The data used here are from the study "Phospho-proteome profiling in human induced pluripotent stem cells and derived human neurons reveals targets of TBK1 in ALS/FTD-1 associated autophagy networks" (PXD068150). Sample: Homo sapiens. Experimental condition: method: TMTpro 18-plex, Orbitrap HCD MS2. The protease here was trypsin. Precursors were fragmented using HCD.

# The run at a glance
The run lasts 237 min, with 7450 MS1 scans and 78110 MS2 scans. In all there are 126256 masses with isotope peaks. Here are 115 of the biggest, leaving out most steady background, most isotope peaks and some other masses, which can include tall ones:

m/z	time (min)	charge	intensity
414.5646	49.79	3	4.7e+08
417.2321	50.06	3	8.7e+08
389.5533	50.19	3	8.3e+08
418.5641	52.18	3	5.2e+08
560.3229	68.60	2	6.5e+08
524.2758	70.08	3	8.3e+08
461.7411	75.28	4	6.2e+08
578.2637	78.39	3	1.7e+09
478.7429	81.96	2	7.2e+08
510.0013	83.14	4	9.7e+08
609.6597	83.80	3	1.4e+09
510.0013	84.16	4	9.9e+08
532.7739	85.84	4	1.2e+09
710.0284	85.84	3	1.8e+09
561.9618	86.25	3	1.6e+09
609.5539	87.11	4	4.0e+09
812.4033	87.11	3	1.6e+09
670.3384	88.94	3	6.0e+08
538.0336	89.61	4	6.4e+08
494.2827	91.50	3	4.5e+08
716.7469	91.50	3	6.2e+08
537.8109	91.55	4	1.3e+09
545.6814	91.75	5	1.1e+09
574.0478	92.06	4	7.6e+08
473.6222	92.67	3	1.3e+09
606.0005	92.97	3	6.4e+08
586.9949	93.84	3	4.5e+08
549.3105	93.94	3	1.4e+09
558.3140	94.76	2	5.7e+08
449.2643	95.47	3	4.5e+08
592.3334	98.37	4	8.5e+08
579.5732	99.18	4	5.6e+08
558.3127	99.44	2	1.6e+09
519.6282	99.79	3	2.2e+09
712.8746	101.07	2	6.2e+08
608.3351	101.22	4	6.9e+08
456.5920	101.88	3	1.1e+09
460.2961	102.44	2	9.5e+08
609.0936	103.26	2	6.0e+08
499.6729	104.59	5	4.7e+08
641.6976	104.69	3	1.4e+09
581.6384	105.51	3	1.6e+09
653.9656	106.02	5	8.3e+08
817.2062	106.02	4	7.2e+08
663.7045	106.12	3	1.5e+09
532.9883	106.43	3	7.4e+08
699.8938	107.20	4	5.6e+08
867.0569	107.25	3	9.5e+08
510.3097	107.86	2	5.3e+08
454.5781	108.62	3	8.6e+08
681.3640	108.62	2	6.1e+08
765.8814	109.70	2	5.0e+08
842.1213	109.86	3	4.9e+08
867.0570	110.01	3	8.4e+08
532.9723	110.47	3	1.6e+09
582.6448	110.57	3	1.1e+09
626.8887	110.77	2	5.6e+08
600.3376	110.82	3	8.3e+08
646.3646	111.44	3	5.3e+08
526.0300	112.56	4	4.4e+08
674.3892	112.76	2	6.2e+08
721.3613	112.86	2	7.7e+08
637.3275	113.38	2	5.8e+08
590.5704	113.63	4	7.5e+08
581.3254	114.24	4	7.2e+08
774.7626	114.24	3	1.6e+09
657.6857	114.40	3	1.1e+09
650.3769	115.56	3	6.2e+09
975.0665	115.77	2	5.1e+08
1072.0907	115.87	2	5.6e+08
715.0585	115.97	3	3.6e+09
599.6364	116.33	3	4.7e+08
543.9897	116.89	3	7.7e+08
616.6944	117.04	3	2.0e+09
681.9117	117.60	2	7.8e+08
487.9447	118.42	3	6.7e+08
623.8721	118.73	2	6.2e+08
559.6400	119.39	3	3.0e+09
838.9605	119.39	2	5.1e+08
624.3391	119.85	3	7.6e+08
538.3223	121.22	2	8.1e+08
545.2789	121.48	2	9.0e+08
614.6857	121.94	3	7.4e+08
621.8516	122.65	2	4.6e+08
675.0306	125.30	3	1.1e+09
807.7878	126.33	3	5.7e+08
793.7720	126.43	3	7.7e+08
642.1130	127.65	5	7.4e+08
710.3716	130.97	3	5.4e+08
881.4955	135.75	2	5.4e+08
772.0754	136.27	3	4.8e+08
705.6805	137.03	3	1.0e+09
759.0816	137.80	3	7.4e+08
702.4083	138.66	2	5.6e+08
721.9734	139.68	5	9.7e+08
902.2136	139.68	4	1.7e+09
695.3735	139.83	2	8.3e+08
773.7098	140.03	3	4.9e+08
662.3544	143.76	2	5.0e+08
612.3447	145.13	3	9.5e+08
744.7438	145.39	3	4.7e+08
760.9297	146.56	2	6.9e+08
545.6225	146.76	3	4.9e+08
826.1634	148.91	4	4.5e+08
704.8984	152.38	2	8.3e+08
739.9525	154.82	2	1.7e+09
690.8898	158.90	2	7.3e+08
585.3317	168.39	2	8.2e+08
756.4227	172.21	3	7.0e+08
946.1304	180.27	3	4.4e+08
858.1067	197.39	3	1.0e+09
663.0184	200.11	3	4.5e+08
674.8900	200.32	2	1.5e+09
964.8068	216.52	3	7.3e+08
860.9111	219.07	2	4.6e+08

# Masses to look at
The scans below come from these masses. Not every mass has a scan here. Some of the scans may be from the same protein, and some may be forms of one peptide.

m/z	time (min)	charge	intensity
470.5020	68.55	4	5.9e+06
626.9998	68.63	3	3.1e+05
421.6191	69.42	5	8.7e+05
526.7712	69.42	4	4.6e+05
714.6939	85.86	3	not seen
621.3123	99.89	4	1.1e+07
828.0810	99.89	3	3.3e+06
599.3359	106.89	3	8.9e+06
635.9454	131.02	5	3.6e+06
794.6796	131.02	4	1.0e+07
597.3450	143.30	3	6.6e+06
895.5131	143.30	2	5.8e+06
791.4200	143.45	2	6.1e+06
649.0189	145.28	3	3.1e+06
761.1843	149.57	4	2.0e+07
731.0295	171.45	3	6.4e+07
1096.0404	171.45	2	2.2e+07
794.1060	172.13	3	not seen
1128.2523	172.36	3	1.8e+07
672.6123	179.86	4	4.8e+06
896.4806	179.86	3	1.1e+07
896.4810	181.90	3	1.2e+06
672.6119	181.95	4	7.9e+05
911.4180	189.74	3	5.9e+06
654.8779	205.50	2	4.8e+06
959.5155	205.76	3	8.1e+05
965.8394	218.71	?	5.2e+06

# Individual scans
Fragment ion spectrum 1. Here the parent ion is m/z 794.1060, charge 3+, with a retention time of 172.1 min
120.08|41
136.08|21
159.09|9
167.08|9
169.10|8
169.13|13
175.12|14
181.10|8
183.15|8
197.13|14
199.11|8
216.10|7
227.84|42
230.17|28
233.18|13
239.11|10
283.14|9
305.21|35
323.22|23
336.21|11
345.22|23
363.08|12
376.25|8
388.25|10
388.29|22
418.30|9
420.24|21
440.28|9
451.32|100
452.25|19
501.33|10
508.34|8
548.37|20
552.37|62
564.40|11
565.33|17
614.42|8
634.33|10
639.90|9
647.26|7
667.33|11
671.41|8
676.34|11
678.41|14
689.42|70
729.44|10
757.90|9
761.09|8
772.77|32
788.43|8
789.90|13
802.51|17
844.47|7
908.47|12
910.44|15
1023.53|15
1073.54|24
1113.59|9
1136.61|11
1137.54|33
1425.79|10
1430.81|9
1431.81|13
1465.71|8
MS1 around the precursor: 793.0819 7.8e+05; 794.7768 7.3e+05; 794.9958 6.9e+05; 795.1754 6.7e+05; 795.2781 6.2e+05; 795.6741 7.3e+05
Putative IDs:
- (tmtpro)-M(ox)ILDDGGDLTNLIHTK(tmtpro) (prob. 99%)
Identified fragments: 451.32 y1; 552.37 y2; 689.42 y3; 345.22 y3^2+; 802.51 y4; 452.25 b1; 565.33 b2; 678.41 b3; 908.47 b5; 1137.54 b8; 1465.71 b11; 671.41 y3-H2O; 336.21 y3-H2O^2+; 501.33 b2-CH4SO; 614.42 b3-CH4SO; 729.44 b4-CH4SO; 844.47 b5-CH4SO; 1073.54 b8-CH4SO; 772.77 precursor-CH4SO^3+; 788.43 precursor-NH3^3+; 305.21 intact tag

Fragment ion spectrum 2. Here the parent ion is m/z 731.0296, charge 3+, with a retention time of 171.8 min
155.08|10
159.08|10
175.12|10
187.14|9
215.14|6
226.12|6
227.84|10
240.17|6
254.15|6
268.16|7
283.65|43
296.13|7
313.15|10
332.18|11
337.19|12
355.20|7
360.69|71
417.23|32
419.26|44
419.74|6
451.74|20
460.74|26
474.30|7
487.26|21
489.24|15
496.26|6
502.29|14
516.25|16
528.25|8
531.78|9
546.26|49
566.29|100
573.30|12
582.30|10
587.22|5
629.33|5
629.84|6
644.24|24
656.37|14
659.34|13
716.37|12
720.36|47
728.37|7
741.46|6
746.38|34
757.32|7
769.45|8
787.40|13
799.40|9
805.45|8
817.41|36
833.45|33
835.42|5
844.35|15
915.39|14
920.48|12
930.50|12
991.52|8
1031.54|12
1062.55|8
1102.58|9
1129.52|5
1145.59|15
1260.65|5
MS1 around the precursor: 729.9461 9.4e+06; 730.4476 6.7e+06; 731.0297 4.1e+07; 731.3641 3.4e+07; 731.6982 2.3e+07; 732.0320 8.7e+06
Putative IDs:
- (tmtpro)-NM(ox)PGLSAATLASLGGTS(ph)SR (prob. 45%)
- (tmtpro)-NM(ox)PGLSAATLASLGGTSS(ph)R (prob. 40%)
- (tmtpro)-NM(ox)PGLSAATLASLGGT(ph)SSR (prob. 10%)
Identified fragments (first sequence): 175.12 y1; 587.22 y5; 644.24 y6; 757.32 y7; 844.35 y8; 915.39 y9; 1129.52 y11; 419.26 b1; 566.29 b2; 720.36 b4; 833.45 b5; 920.48 b6; 991.52 b7; 1062.55 b8; 489.24 y5-H3PO4; 546.26 y6-H3PO4; 659.34 y7-H3PO4; 746.38 y8-H3PO4; 817.41 y9-H3PO4; 930.50 y10-H3PO4; 1031.54 y11-H3PO4; 1102.58 y12-H3PO4; 1260.65 y14-H3PO4; 502.29 b2-CH4SO; 656.37 b4-CH4SO; 769.45 b5-CH4SO; 1145.59 b9-H2O; 805.45 a5; 155.08 int PG; 159.08 int SA; 187.14 int TL-CO; 215.14 int TL; 268.16 int PGL; 355.20 int PGLS

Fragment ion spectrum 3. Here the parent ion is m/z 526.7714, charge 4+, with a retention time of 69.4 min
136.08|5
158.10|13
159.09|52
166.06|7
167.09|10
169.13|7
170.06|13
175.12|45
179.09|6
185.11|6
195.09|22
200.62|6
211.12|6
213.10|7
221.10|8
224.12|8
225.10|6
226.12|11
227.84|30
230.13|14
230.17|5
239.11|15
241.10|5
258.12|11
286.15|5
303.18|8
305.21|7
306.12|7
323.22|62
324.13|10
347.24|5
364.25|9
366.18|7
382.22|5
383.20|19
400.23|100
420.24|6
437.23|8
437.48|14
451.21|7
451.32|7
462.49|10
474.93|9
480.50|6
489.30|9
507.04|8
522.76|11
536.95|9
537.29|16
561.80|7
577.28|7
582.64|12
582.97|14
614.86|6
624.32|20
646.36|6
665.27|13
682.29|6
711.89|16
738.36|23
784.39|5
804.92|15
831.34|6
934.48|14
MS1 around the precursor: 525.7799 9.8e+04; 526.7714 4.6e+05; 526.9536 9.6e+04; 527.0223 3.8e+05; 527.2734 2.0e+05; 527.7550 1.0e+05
Putative IDs:
- (tmtpro)-WATHGEPSPVNSHPQR (prob. 90%)
Identified fragments: 175.12 y1; 303.18 y2; 400.23 y3; 200.62 y3^2+; 537.29 y4; 624.32 y5; 738.36 y6; 934.48 y8; 784.39 b12^2+; 286.15 y2-NH3; 382.22 y3-H2O; 383.20 y3-NH3; 306.12 int HGE-H2O; 324.13 int HGE; 159.09 immonium W; 305.21 intact tag

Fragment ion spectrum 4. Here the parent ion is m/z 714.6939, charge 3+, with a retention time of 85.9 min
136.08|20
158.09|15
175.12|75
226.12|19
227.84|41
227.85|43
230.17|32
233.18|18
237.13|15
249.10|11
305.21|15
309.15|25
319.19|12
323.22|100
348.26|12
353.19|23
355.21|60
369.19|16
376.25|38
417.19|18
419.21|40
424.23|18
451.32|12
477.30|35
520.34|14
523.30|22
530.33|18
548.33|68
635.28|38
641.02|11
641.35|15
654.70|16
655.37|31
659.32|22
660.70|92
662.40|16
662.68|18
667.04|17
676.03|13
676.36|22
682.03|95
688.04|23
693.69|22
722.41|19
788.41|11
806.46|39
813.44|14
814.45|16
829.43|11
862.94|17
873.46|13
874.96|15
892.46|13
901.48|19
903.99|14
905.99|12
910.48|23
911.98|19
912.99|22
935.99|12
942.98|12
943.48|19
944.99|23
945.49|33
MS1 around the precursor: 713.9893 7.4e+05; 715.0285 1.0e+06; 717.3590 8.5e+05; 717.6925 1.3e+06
Putative IDs: no peptide assigned

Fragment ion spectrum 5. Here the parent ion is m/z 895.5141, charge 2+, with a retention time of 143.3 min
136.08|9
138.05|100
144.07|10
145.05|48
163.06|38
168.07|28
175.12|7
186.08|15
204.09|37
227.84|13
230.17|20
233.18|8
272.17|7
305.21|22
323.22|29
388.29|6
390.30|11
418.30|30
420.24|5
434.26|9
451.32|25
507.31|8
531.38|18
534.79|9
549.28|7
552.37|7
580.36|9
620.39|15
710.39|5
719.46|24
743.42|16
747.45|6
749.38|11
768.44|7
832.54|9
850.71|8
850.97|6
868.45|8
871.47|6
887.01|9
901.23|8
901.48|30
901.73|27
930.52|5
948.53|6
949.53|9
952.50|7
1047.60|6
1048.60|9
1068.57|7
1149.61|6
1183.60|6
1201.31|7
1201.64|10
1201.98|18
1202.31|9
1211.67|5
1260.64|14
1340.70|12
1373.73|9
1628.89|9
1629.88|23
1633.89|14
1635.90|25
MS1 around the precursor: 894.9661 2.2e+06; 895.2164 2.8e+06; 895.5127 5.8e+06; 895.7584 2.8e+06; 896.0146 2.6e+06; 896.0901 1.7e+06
Putative IDs:
- (tmtpro)-LISENSVYEK(tmtpro) (prob. 99%)
Identified fragments: 451.32 y1; 580.36 y2; 743.42 y3; 418.30 b1; 531.38 b2; 747.45 b4; 948.53 b6; 1047.60 b7; 930.52 b6-H2O; 390.30 a1; 719.46 a4; 136.08 immonium Y; 305.21 intact tag

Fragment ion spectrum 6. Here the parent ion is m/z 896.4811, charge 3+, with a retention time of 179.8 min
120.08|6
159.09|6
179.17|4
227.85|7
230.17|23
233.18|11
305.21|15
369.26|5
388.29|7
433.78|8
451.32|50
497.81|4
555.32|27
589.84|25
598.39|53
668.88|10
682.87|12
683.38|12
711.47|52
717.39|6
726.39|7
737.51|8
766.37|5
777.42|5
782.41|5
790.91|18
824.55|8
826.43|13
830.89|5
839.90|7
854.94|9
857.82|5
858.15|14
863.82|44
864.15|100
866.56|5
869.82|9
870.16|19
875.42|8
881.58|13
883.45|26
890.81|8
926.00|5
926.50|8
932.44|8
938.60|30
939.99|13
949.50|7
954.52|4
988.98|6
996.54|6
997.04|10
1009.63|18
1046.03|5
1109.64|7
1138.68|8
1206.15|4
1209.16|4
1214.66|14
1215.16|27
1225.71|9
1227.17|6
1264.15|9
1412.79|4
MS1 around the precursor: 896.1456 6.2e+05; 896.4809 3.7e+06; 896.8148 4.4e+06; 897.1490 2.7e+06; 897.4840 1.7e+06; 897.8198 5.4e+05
Putative IDs:
- (tmtpro)-K(tmtpro)EQDS(ph)WSEAGGILFK(tmtpro) (prob. 99%)
Identified fragments: 451.32 y1; 598.39 y2; 711.47 y3; 824.55 y4; 881.58 y5; 938.60 y6; 1009.63 y7; 1138.68 y8; 1225.71 y9; 737.51 b1; 369.26 b1^2+; 866.56 b2; 433.78 b2^2+; 497.81 b3^2+; 1109.64 b4; 555.32 b4^2+; 839.90 b8^2+; 875.42 b9^2+; 932.44 b11^2+; 988.98 b12^2+; 589.84 b5-H3PO4^2+; 682.87 b6-H3PO4^2+; 726.39 b7-H3PO4^2+; 766.37 b7-H2O^2+; 790.91 b8-H3PO4^2+; 830.89 b8-H2O^2+; 826.43 b9-H3PO4^2+; 854.94 b10-H3PO4^2+; 883.45 b11-H3PO4^2+; 939.99 b12-H3PO4^2+; 996.54 b13-H3PO4^2+; 863.82 precursor-H3PO4^3+; 890.81 precursor-NH3^3+; 120.08 immonium F; 159.09 immonium W; 305.21 intact tag; 683.38 b6-H3PO4^2+ 13C; 864.15 precursor-H3PO4^3+ 13C; 997.04 b13-H3PO4^2+ 13C

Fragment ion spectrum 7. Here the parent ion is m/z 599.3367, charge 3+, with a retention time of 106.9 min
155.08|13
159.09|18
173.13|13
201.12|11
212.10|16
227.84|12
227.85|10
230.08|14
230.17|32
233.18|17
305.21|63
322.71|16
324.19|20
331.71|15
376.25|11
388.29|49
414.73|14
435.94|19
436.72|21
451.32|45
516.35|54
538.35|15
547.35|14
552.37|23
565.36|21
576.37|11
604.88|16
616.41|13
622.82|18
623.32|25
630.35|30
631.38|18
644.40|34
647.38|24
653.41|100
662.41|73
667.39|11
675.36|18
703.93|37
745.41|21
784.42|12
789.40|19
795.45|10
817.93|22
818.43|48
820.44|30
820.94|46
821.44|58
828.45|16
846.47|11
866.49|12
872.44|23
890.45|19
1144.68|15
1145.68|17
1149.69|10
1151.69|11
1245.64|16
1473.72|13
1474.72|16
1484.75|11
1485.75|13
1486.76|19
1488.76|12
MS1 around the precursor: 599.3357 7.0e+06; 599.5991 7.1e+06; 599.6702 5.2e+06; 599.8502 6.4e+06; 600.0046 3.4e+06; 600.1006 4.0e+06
Putative IDs:
- (tmtpro)-ARDPWAQDTK(tmtpro) (prob. 90%)
Identified fragments: 451.32 y1; 552.37 y2; 667.39 y3; 795.45 y4; 866.49 y5; 376.25 b1; 647.38 b3; 324.19 b3^2+; 622.82 b8^2+; 630.35 b3-NH3; 159.09 immonium W; 305.21 intact tag; 623.32 b8^2+ 13C

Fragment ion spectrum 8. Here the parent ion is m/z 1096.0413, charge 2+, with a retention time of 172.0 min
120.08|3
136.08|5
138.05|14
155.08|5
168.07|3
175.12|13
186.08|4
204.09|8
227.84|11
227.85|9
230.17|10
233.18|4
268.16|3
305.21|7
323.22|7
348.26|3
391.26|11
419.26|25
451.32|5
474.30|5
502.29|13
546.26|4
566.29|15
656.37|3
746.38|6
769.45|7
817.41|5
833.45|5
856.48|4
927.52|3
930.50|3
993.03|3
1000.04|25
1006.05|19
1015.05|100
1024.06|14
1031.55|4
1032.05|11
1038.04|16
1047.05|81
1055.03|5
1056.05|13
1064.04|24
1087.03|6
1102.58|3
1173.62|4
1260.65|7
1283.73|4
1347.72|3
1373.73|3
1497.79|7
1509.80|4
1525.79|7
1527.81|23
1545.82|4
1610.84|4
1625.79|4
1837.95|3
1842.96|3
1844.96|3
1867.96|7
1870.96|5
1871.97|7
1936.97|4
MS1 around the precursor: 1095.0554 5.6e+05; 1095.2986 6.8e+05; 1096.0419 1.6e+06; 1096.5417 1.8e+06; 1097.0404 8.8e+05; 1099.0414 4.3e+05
Putative IDs:
- (tmtpro)-NM(ox)PGLSAATLASLGGTSS(ph)R (prob. 50%)
- (tmtpro)-NM(ox)PGLSAATLASLGGTS(ph)SR (prob. 30%)
- (tmtpro)-NM(ox)PGLSAATLASLGGT(ph)SSR (prob. 15%)
- (tmtpro)-NM(ox)PGLSAATLAS(ph)LGGTSSR (prob. 5%)
Identified fragments (first sequence): 175.12 y1; 1625.79 y17; 419.26 b1; 566.29 b2; 833.45 b5; 1347.72 b11; 546.26 y6-H3PO4; 746.38 y8-H3PO4; 817.41 y9-H3PO4; 930.50 y10-H3PO4; 1031.55 y11-H3PO4; 1102.58 y12-H3PO4; 1173.62 y13-H3PO4; 1260.65 y14-H3PO4; 1373.73 y15-H3PO4; 1527.81 y17-H3PO4; 502.29 b2-CH4SO; 656.37 b4-CH4SO; 769.45 b5-CH4SO; 856.48 b6-CH4SO; 927.52 b7-CH4SO; 1283.73 b11-CH4SO; 391.26 a1; 1047.05 precursor-H3PO4^2+; 1064.04 precursor-CH4SO^2+; 1087.03 precursor-H2O^2+; 268.16 int PGL; 305.21 intact tag

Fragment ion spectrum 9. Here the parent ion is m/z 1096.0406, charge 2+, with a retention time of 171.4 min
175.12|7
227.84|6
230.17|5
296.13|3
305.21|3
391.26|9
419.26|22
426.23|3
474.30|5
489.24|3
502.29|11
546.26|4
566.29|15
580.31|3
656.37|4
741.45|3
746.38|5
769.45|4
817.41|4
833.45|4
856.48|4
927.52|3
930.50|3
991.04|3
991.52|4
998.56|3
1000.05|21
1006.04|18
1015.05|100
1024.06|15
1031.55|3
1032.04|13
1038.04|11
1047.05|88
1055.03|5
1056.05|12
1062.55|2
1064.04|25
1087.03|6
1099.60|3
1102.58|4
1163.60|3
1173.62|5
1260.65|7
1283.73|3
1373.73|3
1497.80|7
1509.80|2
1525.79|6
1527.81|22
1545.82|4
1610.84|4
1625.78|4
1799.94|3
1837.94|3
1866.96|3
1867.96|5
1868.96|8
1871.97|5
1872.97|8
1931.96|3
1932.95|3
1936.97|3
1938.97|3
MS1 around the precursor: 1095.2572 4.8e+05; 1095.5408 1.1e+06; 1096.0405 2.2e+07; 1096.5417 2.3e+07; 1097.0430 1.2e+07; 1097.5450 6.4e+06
Putative IDs:
- (tmtpro)-NM(ox)PGLSAATLASLGGTSS(ph)R (prob. 40%)
- (tmtpro)-NM(ox)PGLSAATLASLGGTS(ph)SR (prob. 35%)
- (tmtpro)-NM(ox)PGLSAATLASLGGT(ph)SSR (prob. 20%)
Identified fragments (first sequence): 175.12 y1; 1625.78 y17; 419.26 b1; 566.29 b2; 833.45 b5; 991.52 b7; 1062.55 b8; 1163.60 b9; 489.24 y5-H3PO4; 546.26 y6-H3PO4; 746.38 y8-H3PO4; 817.41 y9-H3PO4; 930.50 y10-H3PO4; 1031.55 y11-H3PO4; 1102.58 y12-H3PO4; 1173.62 y13-H3PO4; 1260.65 y14-H3PO4; 1373.73 y15-H3PO4; 1527.81 y17-H3PO4; 502.29 b2-CH4SO; 656.37 b4-CH4SO; 769.45 b5-CH4SO; 856.48 b6-CH4SO; 927.52 b7-CH4SO; 998.56 b8-CH4SO; 1099.60 b9-CH4SO; 1283.73 b11-CH4SO; 391.26 a1; 1047.05 precursor-H3PO4^2+; 1064.04 precursor-CH4SO^2+; 1087.03 precursor-H2O^2+; 426.23 int PGLSA; 305.21 intact tag

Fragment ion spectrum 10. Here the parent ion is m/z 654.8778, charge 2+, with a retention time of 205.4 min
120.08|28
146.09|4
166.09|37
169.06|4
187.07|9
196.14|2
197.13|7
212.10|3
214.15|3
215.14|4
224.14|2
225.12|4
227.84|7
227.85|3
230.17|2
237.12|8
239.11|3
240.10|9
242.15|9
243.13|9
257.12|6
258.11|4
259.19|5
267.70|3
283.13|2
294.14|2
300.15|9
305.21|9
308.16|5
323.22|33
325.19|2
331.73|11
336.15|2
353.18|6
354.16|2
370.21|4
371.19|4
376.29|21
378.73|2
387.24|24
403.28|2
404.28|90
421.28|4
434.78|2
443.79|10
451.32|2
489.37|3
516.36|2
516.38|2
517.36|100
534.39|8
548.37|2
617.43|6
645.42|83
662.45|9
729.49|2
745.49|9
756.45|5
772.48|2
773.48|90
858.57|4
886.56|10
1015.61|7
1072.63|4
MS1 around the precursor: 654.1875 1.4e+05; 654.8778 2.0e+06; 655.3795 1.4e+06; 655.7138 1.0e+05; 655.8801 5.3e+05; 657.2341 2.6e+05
Putative IDs:
- (tmtpro)-VIQQLEGAF (prob. 99%)
Identified fragments: 166.09 y1; 237.12 y2; 294.14 y3; 404.28 b1; 517.36 b2; 645.42 b3; 773.48 b4; 886.56 b5; 1015.61 b6; 1072.63 b7; 756.45 b4-NH3; 376.29 a1; 489.37 a2; 617.43 a3; 745.49 a4; 858.57 a5; 169.06 int EG-H2O; 187.07 int EG; 214.15 int IQ-CO; 215.14 int LE-CO; 225.12 int LE-H2O; 240.10 int EGA-H2O; 242.15 int IQ; 243.13 int LE; 257.12 int QQ; 258.11 int EGA; 300.15 int LEG; 353.18 int QLE-H2O; 370.21 int IQQ; 371.19 int QLE; 120.08 immonium F; 305.21 intact tag

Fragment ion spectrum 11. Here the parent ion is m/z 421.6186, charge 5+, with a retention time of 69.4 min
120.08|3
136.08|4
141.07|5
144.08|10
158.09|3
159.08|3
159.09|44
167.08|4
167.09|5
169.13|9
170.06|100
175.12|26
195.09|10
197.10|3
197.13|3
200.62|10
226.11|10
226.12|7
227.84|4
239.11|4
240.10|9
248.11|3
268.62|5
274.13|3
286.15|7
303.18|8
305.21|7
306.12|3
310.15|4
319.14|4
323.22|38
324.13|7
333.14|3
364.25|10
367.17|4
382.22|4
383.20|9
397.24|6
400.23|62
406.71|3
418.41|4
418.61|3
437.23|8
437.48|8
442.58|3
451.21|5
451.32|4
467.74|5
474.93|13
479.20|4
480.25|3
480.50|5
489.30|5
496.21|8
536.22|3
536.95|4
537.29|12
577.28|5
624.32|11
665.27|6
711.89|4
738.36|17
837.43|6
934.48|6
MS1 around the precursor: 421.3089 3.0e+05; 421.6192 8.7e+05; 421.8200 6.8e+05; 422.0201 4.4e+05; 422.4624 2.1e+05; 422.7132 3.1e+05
The same neutral mass as scan 3, in a different charge state and at about the same time. Shared peaks include that scan's y1, y2, y3, y3^2+, y4, y5, y6 and y8.
Putative IDs:
- (tmtpro)-WATHGEPSPVNSHPQR (prob. 99%)
Identified fragments: 175.12 y1; 303.18 y2; 400.23 y3; 200.62 y3^2+; 537.29 y4; 624.32 y5; 738.36 y6; 837.43 y7; 934.48 y8; 467.74 y8^2+; 158.09 y1-NH3; 286.15 y2-NH3; 382.22 y3-H2O; 383.20 y3-NH3; 306.12 int HGE-H2O; 310.15 int ATH; 324.13 int HGE; 367.17 int ATHG; 159.09 immonium W; 305.21 intact tag

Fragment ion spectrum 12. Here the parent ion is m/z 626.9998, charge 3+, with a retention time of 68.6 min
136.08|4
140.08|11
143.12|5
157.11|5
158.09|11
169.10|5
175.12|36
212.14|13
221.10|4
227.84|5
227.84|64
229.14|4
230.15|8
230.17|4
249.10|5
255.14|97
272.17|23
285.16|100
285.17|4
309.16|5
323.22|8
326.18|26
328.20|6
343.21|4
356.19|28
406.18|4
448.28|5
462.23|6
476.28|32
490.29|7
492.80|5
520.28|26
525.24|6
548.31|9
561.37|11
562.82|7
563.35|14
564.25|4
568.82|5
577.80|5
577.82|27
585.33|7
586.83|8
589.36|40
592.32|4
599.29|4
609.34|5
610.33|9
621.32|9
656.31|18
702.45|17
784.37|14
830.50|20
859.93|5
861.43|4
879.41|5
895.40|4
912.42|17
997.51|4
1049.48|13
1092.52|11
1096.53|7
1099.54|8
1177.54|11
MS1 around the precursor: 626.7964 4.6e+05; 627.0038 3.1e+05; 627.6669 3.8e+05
Putative IDs:
- (tmtpro)-GNLIQHQQGHTGER (prob. 99%)
Identified fragments: 175.12 y1; 462.23 y4; 599.29 y5; 656.31 y6; 784.37 y7; 912.42 y8; 1049.48 y9; 525.24 y9^2+; 1177.54 y10; 476.28 b2; 589.36 b3; 702.45 b4; 830.50 b5; 548.31 b7^2+; 157.11 y1-H2O; 158.09 y1-NH3; 895.40 y8-NH3; 448.28 a2; 561.37 a3; 621.32 precursor-NH3^3+

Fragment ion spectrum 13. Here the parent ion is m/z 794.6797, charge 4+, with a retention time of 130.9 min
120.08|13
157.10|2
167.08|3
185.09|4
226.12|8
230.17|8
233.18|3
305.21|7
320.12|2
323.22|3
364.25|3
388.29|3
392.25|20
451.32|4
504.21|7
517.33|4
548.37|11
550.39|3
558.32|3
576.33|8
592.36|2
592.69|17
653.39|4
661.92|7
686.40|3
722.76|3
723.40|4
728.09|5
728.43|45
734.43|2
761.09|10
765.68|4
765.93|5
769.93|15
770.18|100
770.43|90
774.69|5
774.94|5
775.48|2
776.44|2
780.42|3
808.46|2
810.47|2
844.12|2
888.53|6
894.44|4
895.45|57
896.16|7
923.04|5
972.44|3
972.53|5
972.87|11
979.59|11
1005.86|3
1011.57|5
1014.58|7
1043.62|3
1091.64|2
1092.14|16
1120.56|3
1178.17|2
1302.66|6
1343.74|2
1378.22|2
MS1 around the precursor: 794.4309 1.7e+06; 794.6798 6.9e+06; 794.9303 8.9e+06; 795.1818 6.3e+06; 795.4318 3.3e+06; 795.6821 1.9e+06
Putative IDs:
- (tmtpro)-SPSFGDPQLS(ph)PEARPSTGK(tmtpro)PK(tmtpro) (prob. 99%)
Identified fragments: 451.32 y1; 548.37 y2; 661.92 y7^2+; 775.48 y9^2+; 517.33 y9^3+; 888.53 y11^2+; 592.69 y11^3+; 761.09 y15^3+; 392.25 b1; 576.33 b3; 723.40 b4; 780.42 b5; 895.45 b6; 1120.56 b8; 923.04 y12-H3PO4^2+; 979.59 y13-H3PO4^2+; 1043.62 y14-H3PO4^2+; 1092.14 y15-H3PO4^2+; 1178.17 y17-H3PO4^2+; 1343.74 y20-H3PO4^2+; 558.32 b3-H2O; 1302.66 b10-H3PO4; 364.25 a1; 770.18 precursor-H3PO4^4+; 157.10 int PS-CO; 167.08 int PS-H2O; 185.09 int PS; 226.12 int PQ; 320.12 int FGD; 504.21 int PSFGD; 120.08 immonium F; 305.21 intact tag; 770.43 precursor-H3PO4^4+ 13C

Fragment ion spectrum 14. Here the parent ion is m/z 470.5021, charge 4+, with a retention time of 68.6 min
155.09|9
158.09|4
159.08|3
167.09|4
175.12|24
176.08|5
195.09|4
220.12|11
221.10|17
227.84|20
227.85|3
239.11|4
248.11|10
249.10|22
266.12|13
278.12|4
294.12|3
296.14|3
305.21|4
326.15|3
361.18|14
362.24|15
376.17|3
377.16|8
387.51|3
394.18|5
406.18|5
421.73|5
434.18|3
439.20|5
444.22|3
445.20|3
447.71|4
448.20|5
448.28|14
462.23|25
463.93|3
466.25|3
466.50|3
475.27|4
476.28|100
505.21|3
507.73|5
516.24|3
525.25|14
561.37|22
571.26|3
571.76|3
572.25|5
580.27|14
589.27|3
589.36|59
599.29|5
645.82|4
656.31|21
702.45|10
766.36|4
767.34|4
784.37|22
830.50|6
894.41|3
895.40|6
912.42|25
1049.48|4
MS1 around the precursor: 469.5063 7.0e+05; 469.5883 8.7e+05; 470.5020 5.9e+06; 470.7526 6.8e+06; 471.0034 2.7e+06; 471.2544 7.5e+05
The same neutral mass as scan 12, at another charge and at about the same time. Shared peaks include that scan's y1, y4, y5, y6, y7, y8, y9 and y9^2+.
Putative IDs:
- (tmtpro)-GNLIQHQQGHTGER (prob. 99%)
Identified fragments: 175.12 y1; 361.18 y3; 462.23 y4; 599.29 y5; 656.31 y6; 784.37 y7; 912.42 y8; 1049.48 y9; 525.25 y9^2+; 589.27 y10^2+; 645.82 y11^2+; 362.24 b1; 476.28 b2; 589.36 b3; 702.45 b4; 830.50 b5; 158.09 y1-NH3; 444.22 y4-H2O; 445.20 y4-NH3; 766.36 y7-H2O; 767.34 y7-NH3; 894.41 y8-H2O; 895.40 y8-NH3; 447.71 y8-H2O^2+; 448.20 y8-NH3^2+; 516.24 y9-H2O^2+; 580.27 y10-H2O^2+; 475.27 b6-H2O^2+; 448.28 a2; 561.37 a3; 159.08 int TG; 167.09 int GH-CO; 195.09 int GH; 221.10 int HT-H2O; 239.11 int HT; 266.12 int QH; 278.12 int GHT-H2O; 296.14 int GHT; 394.18 int QHQ; 305.21 intact tag

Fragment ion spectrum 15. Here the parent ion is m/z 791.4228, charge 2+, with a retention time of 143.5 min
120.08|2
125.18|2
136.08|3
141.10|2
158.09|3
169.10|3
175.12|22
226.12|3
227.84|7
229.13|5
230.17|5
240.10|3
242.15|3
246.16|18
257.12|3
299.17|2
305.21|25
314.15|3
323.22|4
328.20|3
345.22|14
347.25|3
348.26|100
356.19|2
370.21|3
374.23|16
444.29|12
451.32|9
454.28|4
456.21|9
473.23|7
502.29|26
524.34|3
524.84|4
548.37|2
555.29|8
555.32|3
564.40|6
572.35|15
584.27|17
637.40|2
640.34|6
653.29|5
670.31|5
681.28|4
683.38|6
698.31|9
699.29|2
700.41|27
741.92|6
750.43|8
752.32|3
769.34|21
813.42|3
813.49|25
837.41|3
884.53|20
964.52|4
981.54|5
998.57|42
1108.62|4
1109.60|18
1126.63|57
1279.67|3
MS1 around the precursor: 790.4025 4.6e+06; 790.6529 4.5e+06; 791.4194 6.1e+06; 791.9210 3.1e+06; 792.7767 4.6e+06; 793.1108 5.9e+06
Putative IDs:
- (tmtpro)-C(triox)QNALQQVVAR (prob. 90%)
Identified fragments: 175.12 y1; 246.16 y2; 345.22 y3; 444.29 y4; 572.35 y5; 700.41 y6; 813.49 y7; 884.53 y8; 998.57 y9; 1126.63 y10; 456.21 b1; 584.27 b2; 698.31 b3; 769.34 b4; 158.09 y1-NH3; 229.13 y2-NH3; 328.20 y3-NH3; 555.32 y5-NH3; 683.38 y6-NH3; 981.54 y9-NH3; 1109.60 y10-NH3; 681.28 b3-NH3; 752.32 b4-NH3; 670.31 a3; 242.15 int LQ; 257.12 int QQ; 299.17 int NAL; 314.15 int QNA; 356.19 int QQV; 370.21 int LQQ; 305.21 intact tag

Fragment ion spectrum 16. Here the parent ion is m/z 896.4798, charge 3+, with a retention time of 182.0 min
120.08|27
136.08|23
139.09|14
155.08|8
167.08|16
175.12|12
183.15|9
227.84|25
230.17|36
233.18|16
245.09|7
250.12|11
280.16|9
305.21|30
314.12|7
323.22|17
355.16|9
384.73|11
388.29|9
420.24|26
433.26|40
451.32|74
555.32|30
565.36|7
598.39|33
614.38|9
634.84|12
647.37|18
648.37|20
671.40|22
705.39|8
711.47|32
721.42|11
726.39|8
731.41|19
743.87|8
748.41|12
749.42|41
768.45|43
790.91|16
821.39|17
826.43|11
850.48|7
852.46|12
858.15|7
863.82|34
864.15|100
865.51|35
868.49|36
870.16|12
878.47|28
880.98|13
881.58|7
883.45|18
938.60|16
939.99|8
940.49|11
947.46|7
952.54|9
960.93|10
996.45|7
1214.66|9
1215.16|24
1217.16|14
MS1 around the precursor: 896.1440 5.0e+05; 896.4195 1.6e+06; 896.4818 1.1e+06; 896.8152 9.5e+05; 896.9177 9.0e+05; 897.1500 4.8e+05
Same precursor as scan 6, but 2 min later. A modification may sit on another residue here, which would move the fragments between the two sites. Recurring here: that scan's b4^2+, y1, y2, y3, y5 and y6.
Putative IDs:
- (tmtpro)-K(tmtpro)EQDSWS(ph)EAGGILFK(tmtpro) (prob. 55%)
- (tmtpro)-K(tmtpro)EQDS(ph)WSEAGGILFK(tmtpro) (prob. 45%)
Identified fragments (first sequence): 451.32 y1; 598.39 y2; 711.47 y3; 881.58 y5; 938.60 y6; 555.32 b4^2+; 726.39 b7-H3PO4^2+; 790.91 b8-H3PO4^2+; 826.43 b9-H3PO4^2+; 883.45 b11-H3PO4^2+; 939.99 b12-H3PO4^2+; 863.82 precursor-H3PO4^3+; 120.08 immonium F; 305.21 intact tag; 864.15 precursor-H3PO4^3+ 13C; 940.49 b12-H3PO4^2+ 13C

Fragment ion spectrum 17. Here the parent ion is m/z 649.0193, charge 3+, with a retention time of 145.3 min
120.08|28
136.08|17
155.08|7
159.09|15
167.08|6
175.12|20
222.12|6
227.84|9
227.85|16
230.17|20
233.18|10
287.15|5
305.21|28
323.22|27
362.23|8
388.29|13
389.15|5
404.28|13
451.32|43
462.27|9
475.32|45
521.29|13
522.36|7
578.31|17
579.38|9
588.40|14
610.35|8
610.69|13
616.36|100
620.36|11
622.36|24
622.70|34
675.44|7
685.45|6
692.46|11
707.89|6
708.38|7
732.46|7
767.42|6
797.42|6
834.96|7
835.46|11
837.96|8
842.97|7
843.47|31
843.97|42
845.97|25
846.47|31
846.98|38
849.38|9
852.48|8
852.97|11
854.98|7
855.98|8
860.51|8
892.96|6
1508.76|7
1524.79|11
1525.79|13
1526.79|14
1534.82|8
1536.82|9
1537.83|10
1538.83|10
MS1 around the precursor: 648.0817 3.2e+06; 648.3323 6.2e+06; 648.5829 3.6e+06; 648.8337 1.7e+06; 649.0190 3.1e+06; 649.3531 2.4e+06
Putative IDs:
- (tmtpro)-SEVFRYS(ph)LQK(tmtpro) (prob. 95%)
Identified fragments: 451.32 y1; 579.38 y2; 692.46 y3; 521.29 b2; 620.36 b3; 767.42 b4; 462.27 b5^2+; 675.44 y3-NH3; 578.31 b7-H3PO4^2+; 616.36 precursor-H3PO4^3+; 120.08 immonium F; 136.08 immonium Y; 305.21 intact tag

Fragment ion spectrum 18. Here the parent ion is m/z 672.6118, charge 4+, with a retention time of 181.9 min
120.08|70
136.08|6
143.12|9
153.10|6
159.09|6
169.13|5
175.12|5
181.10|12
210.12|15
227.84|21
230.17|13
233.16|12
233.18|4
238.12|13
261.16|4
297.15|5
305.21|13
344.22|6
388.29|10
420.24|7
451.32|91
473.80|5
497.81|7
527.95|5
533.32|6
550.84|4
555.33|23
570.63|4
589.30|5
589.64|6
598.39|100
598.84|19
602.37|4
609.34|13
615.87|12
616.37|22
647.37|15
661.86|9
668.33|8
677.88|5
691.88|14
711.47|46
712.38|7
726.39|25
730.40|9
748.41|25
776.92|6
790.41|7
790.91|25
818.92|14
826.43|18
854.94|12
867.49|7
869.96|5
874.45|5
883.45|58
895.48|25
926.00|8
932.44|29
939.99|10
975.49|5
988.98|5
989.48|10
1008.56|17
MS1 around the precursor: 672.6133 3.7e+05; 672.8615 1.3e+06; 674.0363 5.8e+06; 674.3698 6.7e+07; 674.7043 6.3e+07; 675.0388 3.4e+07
Same neutral mass as scan 6, in a different charge state, but 2 min later. A modification may sit on another residue here, which would move the fragments between the two sites. Recurring here: that scan's b3^2+, b4^2+, b11^2+, b12^2+, y1, y2 and y3.
Putative IDs:
- (tmtpro)-K(tmtpro)EQDSWS(ph)EAGGILFK(tmtpro) (prob. 98%)
Identified fragments: 451.32 y1; 598.39 y2; 711.47 y3; 497.81 b3^2+; 555.33 b4^2+; 598.84 b5^2+; 691.88 b6^2+; 932.44 b11^2+; 988.98 b12^2+; 726.39 b7-H3PO4^2+; 790.91 b8-H3PO4^2+; 826.43 b9-H3PO4^2+; 854.94 b10-H3PO4^2+; 883.45 b11-H3PO4^2+; 939.99 b12-H3PO4^2+; 233.16 int LF-CO; 261.16 int LF; 120.08 immonium F; 159.09 immonium W; 305.21 intact tag; 989.48 b12^2+ 13C

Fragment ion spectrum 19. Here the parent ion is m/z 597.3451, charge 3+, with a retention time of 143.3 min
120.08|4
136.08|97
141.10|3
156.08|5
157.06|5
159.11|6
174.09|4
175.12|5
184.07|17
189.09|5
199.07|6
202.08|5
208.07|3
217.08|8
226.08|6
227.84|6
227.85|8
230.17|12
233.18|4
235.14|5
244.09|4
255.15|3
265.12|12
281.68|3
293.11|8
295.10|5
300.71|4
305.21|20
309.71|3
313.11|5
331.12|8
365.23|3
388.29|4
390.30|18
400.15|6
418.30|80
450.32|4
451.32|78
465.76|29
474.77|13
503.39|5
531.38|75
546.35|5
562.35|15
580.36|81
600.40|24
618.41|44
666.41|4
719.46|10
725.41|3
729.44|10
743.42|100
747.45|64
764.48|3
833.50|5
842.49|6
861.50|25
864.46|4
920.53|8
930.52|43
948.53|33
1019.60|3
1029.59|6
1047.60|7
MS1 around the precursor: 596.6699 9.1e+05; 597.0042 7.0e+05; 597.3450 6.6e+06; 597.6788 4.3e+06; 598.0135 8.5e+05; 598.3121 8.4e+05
The same neutral mass as scan 5, at another charge and at about the same time. The peaks in common include that scan's b1, b2, b4, b6, b7, y1, y2 and y3.
Putative IDs:
- (tmtpro)-LISENSVYEK(tmtpro) (prob. 99%)
Identified fragments: 451.32 y1; 580.36 y2; 743.42 y3; 842.49 y4; 418.30 b1; 531.38 b2; 618.41 b3; 747.45 b4; 861.50 b5; 948.53 b6; 1047.60 b7; 562.35 y2-H2O; 281.68 y2-H2O^2+; 725.41 y3-H2O; 600.40 b3-H2O; 729.44 b4-H2O; 930.52 b6-H2O; 1029.59 b7-H2O; 390.30 a1; 503.39 a2; 719.46 a4; 833.50 a5; 920.53 a6; 1019.60 a7; 174.09 int NS-CO; 184.07 int NS-H2O; 189.09 int SE-CO; 199.07 int SE-H2O; 202.08 int NS; 217.08 int SE; 226.08 int EN-H2O; 244.09 int EN; 265.12 int YE-CO; 293.11 int YE; 313.11 int SEN-H2O; 331.12 int SEN; 136.08 immonium Y; 305.21 intact tag

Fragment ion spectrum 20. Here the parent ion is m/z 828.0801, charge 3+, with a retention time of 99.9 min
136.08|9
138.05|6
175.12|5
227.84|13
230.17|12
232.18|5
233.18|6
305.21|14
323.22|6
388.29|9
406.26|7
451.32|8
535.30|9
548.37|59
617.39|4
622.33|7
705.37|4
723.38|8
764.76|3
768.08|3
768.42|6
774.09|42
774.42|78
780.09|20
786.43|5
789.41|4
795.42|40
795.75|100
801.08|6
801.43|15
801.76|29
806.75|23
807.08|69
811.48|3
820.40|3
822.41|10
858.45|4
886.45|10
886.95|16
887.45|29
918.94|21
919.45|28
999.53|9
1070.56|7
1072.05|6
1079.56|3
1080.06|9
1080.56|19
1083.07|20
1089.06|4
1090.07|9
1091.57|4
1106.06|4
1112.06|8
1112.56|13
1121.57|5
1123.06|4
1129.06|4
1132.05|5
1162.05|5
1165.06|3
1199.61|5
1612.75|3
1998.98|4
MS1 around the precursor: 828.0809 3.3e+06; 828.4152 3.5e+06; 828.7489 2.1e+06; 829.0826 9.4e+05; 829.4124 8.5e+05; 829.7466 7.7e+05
Putative IDs:
- (tmtpro)-TESTYLAEM(ox)HRQS(ph)PK(tmtpro) (prob. 99%)
Identified fragments: 451.32 y1; 548.37 y2; 406.26 b1; 535.30 b2; 622.33 b3; 723.38 b4; 886.45 b5; 999.53 b6; 1070.56 b7; 1199.61 b8; 820.40 b11^2+; 617.39 y3-H3PO4; 705.37 b4-H2O; 918.94 b13-H3PO4^2+; 858.45 a5; 795.42 precursor-H3PO4^3+; 806.75 precursor-CH4SO^3+; 822.41 precursor-NH3^3+; 136.08 immonium Y; 305.21 intact tag; 795.75 precursor-H3PO4^3+ 13C; 919.45 b13-H3PO4^2+ 13C

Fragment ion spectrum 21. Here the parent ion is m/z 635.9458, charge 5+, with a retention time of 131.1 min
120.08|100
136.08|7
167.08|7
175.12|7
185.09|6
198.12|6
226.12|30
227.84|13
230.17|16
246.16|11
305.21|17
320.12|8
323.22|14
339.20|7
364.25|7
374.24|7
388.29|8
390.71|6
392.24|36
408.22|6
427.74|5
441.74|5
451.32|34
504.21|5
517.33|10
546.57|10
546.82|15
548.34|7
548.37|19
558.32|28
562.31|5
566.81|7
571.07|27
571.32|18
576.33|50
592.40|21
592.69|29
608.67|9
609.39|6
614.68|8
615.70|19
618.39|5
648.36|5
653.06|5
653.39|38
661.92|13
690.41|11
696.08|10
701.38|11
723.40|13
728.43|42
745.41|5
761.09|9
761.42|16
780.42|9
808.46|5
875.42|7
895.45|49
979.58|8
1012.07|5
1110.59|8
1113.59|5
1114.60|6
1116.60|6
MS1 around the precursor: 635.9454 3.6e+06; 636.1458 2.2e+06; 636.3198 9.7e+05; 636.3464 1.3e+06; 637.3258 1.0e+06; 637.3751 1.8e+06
Same neutral mass as scan 13, in a different charge state and at about the same time. Recurring here: scan 13's b5, b6, y1, y2, y7^2+, y9^3+, y11^3+ and y15^3+.
Putative IDs:
- (tmtpro)-SPSFGDPQLS(ph)PEARPSTGK(tmtpro)PK(tmtpro) (prob. 95%)
Identified fragments: 451.32 y1; 548.37 y2; 661.92 y7^2+; 517.33 y9^3+; 592.69 y11^3+; 648.36 y12^3+; 761.09 y15^3+; 392.24 b1; 576.33 b3; 723.40 b4; 780.42 b5; 895.45 b6; 979.58 y13-H3PO4^2+; 558.32 b3-H2O; 364.25 a1; 548.34 a3; 167.08 int PS-H2O; 185.09 int PS; 198.12 int PQ-CO; 226.12 int PQ; 320.12 int FGD; 339.20 int PQL; 504.21 int PSFGD; 120.08 immonium F; 305.21 intact tag; 761.42 y15^3+ 13C

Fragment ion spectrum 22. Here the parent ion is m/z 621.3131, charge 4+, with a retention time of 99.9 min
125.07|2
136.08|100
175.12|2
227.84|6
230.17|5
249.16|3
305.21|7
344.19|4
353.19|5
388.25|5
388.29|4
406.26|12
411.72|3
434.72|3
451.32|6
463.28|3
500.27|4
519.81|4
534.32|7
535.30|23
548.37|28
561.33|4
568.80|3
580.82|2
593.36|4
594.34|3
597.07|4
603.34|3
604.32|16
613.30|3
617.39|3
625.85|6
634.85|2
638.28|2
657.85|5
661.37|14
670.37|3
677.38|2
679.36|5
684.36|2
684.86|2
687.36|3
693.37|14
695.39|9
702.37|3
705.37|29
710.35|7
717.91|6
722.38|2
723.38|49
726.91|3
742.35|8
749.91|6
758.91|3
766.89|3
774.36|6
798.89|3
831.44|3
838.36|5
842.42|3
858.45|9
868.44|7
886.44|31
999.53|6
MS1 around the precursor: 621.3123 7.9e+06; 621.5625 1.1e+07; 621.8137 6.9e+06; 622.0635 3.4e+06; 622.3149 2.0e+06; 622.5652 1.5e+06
The same neutral mass as scan 20, in a different charge state and at about the same time. Shared peaks include that scan's b1, b2, b4, b5, b6, y1 and y2.
Putative IDs:
- (tmtpro)-TESTYLAEM(ox)HRQS(ph)PK(tmtpro) (prob. 99%)
Identified fragments: 451.32 y1; 548.37 y2; 500.27 y5^2+; 568.80 y6^2+; 798.89 y10^2+; 406.26 b1; 535.30 b2; 723.38 b4; 886.44 b5; 999.53 b6; 742.35 b10^2+; 617.39 y3-H3PO4; 519.81 y6-H3PO4^2+; 657.85 y8-H3PO4^2+; 693.37 y9-H3PO4^2+; 749.91 y10-H3PO4^2+; 766.89 y10-CH4SO^2+; 831.44 y11-H3PO4^2+; 604.32 b3-H2O; 705.37 b4-H2O; 868.44 b5-H2O; 594.34 a3; 695.39 a4; 858.45 a5; 136.08 immonium Y; 305.21 intact tag

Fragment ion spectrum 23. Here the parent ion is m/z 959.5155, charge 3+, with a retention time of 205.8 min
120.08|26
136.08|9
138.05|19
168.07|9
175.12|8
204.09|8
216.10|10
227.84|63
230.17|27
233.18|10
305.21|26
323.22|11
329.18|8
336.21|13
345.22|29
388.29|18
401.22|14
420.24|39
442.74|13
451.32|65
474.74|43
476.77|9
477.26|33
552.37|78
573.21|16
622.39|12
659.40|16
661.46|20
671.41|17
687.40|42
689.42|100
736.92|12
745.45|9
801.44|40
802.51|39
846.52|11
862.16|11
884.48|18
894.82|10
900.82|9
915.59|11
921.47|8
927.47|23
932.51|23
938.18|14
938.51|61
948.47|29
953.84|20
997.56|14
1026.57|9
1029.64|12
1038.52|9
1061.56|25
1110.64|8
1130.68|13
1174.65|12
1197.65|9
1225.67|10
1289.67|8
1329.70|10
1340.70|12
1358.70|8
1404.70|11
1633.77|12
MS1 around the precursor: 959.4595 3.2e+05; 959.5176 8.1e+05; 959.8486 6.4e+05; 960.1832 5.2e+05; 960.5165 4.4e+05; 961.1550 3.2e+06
Against scan 1, the neutral mass is about 496.23 Da heavier. Recurring here: scan 1's y1, y2, y3, y3^2+ and y4. Shifted by that mass: scan 1's b1 to 948.47 (b6 here), b2 to 1061.56 (b7 here), b3 to 1174.65 (b8 here), b5 to 1404.70 (b10 here), b8 to 1633.77 (b13 here).
Putative IDs:
- (tmtpro)-DGPLNM(ox)ILDDGGDLTNLIHTK(tmtpro) (prob. 99%)
Identified fragments: 451.32 y1; 552.37 y2; 689.42 y3; 345.22 y3^2+; 802.51 y4; 915.59 y5; 1029.64 y6; 1130.68 y7; 622.39 y8^2+; 736.92 y11^2+; 420.24 b1; 477.26 b2; 687.40 b4; 801.44 b5; 948.47 b6; 1061.56 b7; 1174.65 b8; 1289.67 b9; 1404.70 b10; 1633.77 b13; 671.41 y3-H2O; 336.21 y3-H2O^2+; 884.48 b6-CH4SO; 997.56 b7-CH4SO; 1110.64 b8-CH4SO; 1225.67 b9-CH4SO; 1340.70 b10-CH4SO; 659.40 a4; 938.18 precursor-CH4SO^3+; 953.84 precursor-NH3^3+; 216.10 int TN; 329.18 int LTN; 305.21 intact tag

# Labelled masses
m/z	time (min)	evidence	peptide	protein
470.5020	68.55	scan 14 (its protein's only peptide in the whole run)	(tmtpro)-GNLIQHQQGHTGER	ZNF417 (or a close relative) (rests on one peptide)
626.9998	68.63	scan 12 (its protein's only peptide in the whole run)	(tmtpro)-GNLIQHQQGHTGER	ZNF417 (or a close relative) (rests on one peptide)
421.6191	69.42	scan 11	(tmtpro)-WATHGEPSPVNSHPQR	GFPT1
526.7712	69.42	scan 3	(tmtpro)-WATHGEPSPVNSHPQR	GFPT1
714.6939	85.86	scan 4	not assigned	-
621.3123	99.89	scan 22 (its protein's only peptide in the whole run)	(tmtpro)-TESTYLAEM(ox)HRQS(ph)PK(tmtpro)	GRAMD1B (rests on one peptide)
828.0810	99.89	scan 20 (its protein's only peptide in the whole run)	(tmtpro)-TESTYLAEM(ox)HRQS(ph)PK(tmtpro)	GRAMD1B (rests on one peptide)
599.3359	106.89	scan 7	(tmtpro)-ARDPWAQDTK(tmtpro)	CHAF1A
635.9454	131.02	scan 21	(tmtpro)-SPSFGDPQLS(ph)PEARPSTGK(tmtpro)PK(tmtpro)	SVIL
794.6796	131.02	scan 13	(tmtpro)-SPSFGDPQLS(ph)PEARPSTGK(tmtpro)PK(tmtpro)	SVIL
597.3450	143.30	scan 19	(tmtpro)-LISENSVYEK(tmtpro)	CHAF1A
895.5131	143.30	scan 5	(tmtpro)-LISENSVYEK(tmtpro)	CHAF1A
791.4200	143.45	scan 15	(tmtpro)-C(triox)QNALQQVVAR	GFPT1
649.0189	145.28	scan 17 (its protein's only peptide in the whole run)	(tmtpro)-SEVFRYS(ph)LQK(tmtpro)	NNAT (rests on one peptide)
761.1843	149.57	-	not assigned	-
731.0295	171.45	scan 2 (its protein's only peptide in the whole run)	(tmtpro)-NM(ox)PGLSAATLASLGGTS(ph)SR (site uncertain)	LRRFIP1 (rests on one peptide)
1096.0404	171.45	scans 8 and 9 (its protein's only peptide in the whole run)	(tmtpro)-NM(ox)PGLSAATLASLGGTSS(ph)R (site uncertain)	LRRFIP1 (rests on one peptide)
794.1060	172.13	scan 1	(tmtpro)-M(ox)ILDDGGDLTNLIHTK(tmtpro)	AHCY
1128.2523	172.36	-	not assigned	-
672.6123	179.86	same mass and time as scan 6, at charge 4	(tmtpro)-K(tmtpro)EQDS(ph)WSEAGGILFK(tmtpro)	CHAF1A
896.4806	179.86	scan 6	(tmtpro)-K(tmtpro)EQDS(ph)WSEAGGILFK(tmtpro)	CHAF1A
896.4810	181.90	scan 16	(tmtpro)-K(tmtpro)EQDSWS(ph)EAGGILFK(tmtpro) (site uncertain)	CHAF1A
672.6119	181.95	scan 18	(tmtpro)-K(tmtpro)EQDSWS(ph)EAGGILFK(tmtpro)	CHAF1A
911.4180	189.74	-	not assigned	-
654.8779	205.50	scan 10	(tmtpro)-VIQQLEGAF	GFPT1 (or a close relative)
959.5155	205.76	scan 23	(tmtpro)-DGPLNM(ox)ILDDGGDLTNLIHTK(tmtpro)	AHCY
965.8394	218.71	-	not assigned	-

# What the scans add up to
- Scans 1 and 23: 2 peptides of Adenosylhomocysteinase (AHCY, P23526). These scans cover residues 122-142 of its 432 residues.
- Scans 3, 10, 11 and 15: 3 peptides of Glutamine--fructose-6-phosphate aminotransferase [isomerizing] 1 (GFPT1, Q06210). These scans cover residues 96-111, 177-185 and 620-630 of its 699 residues. 1 of the peptides could also come from a close relative.
- Scans 5, 6, 7, 16, 18 and 19: 3 peptides of Chromatin assembly factor 1 subunit A (CHAF1A, Q13111). These scans cover residues 220-234, 583-592 and 801-810 of its 956 residues.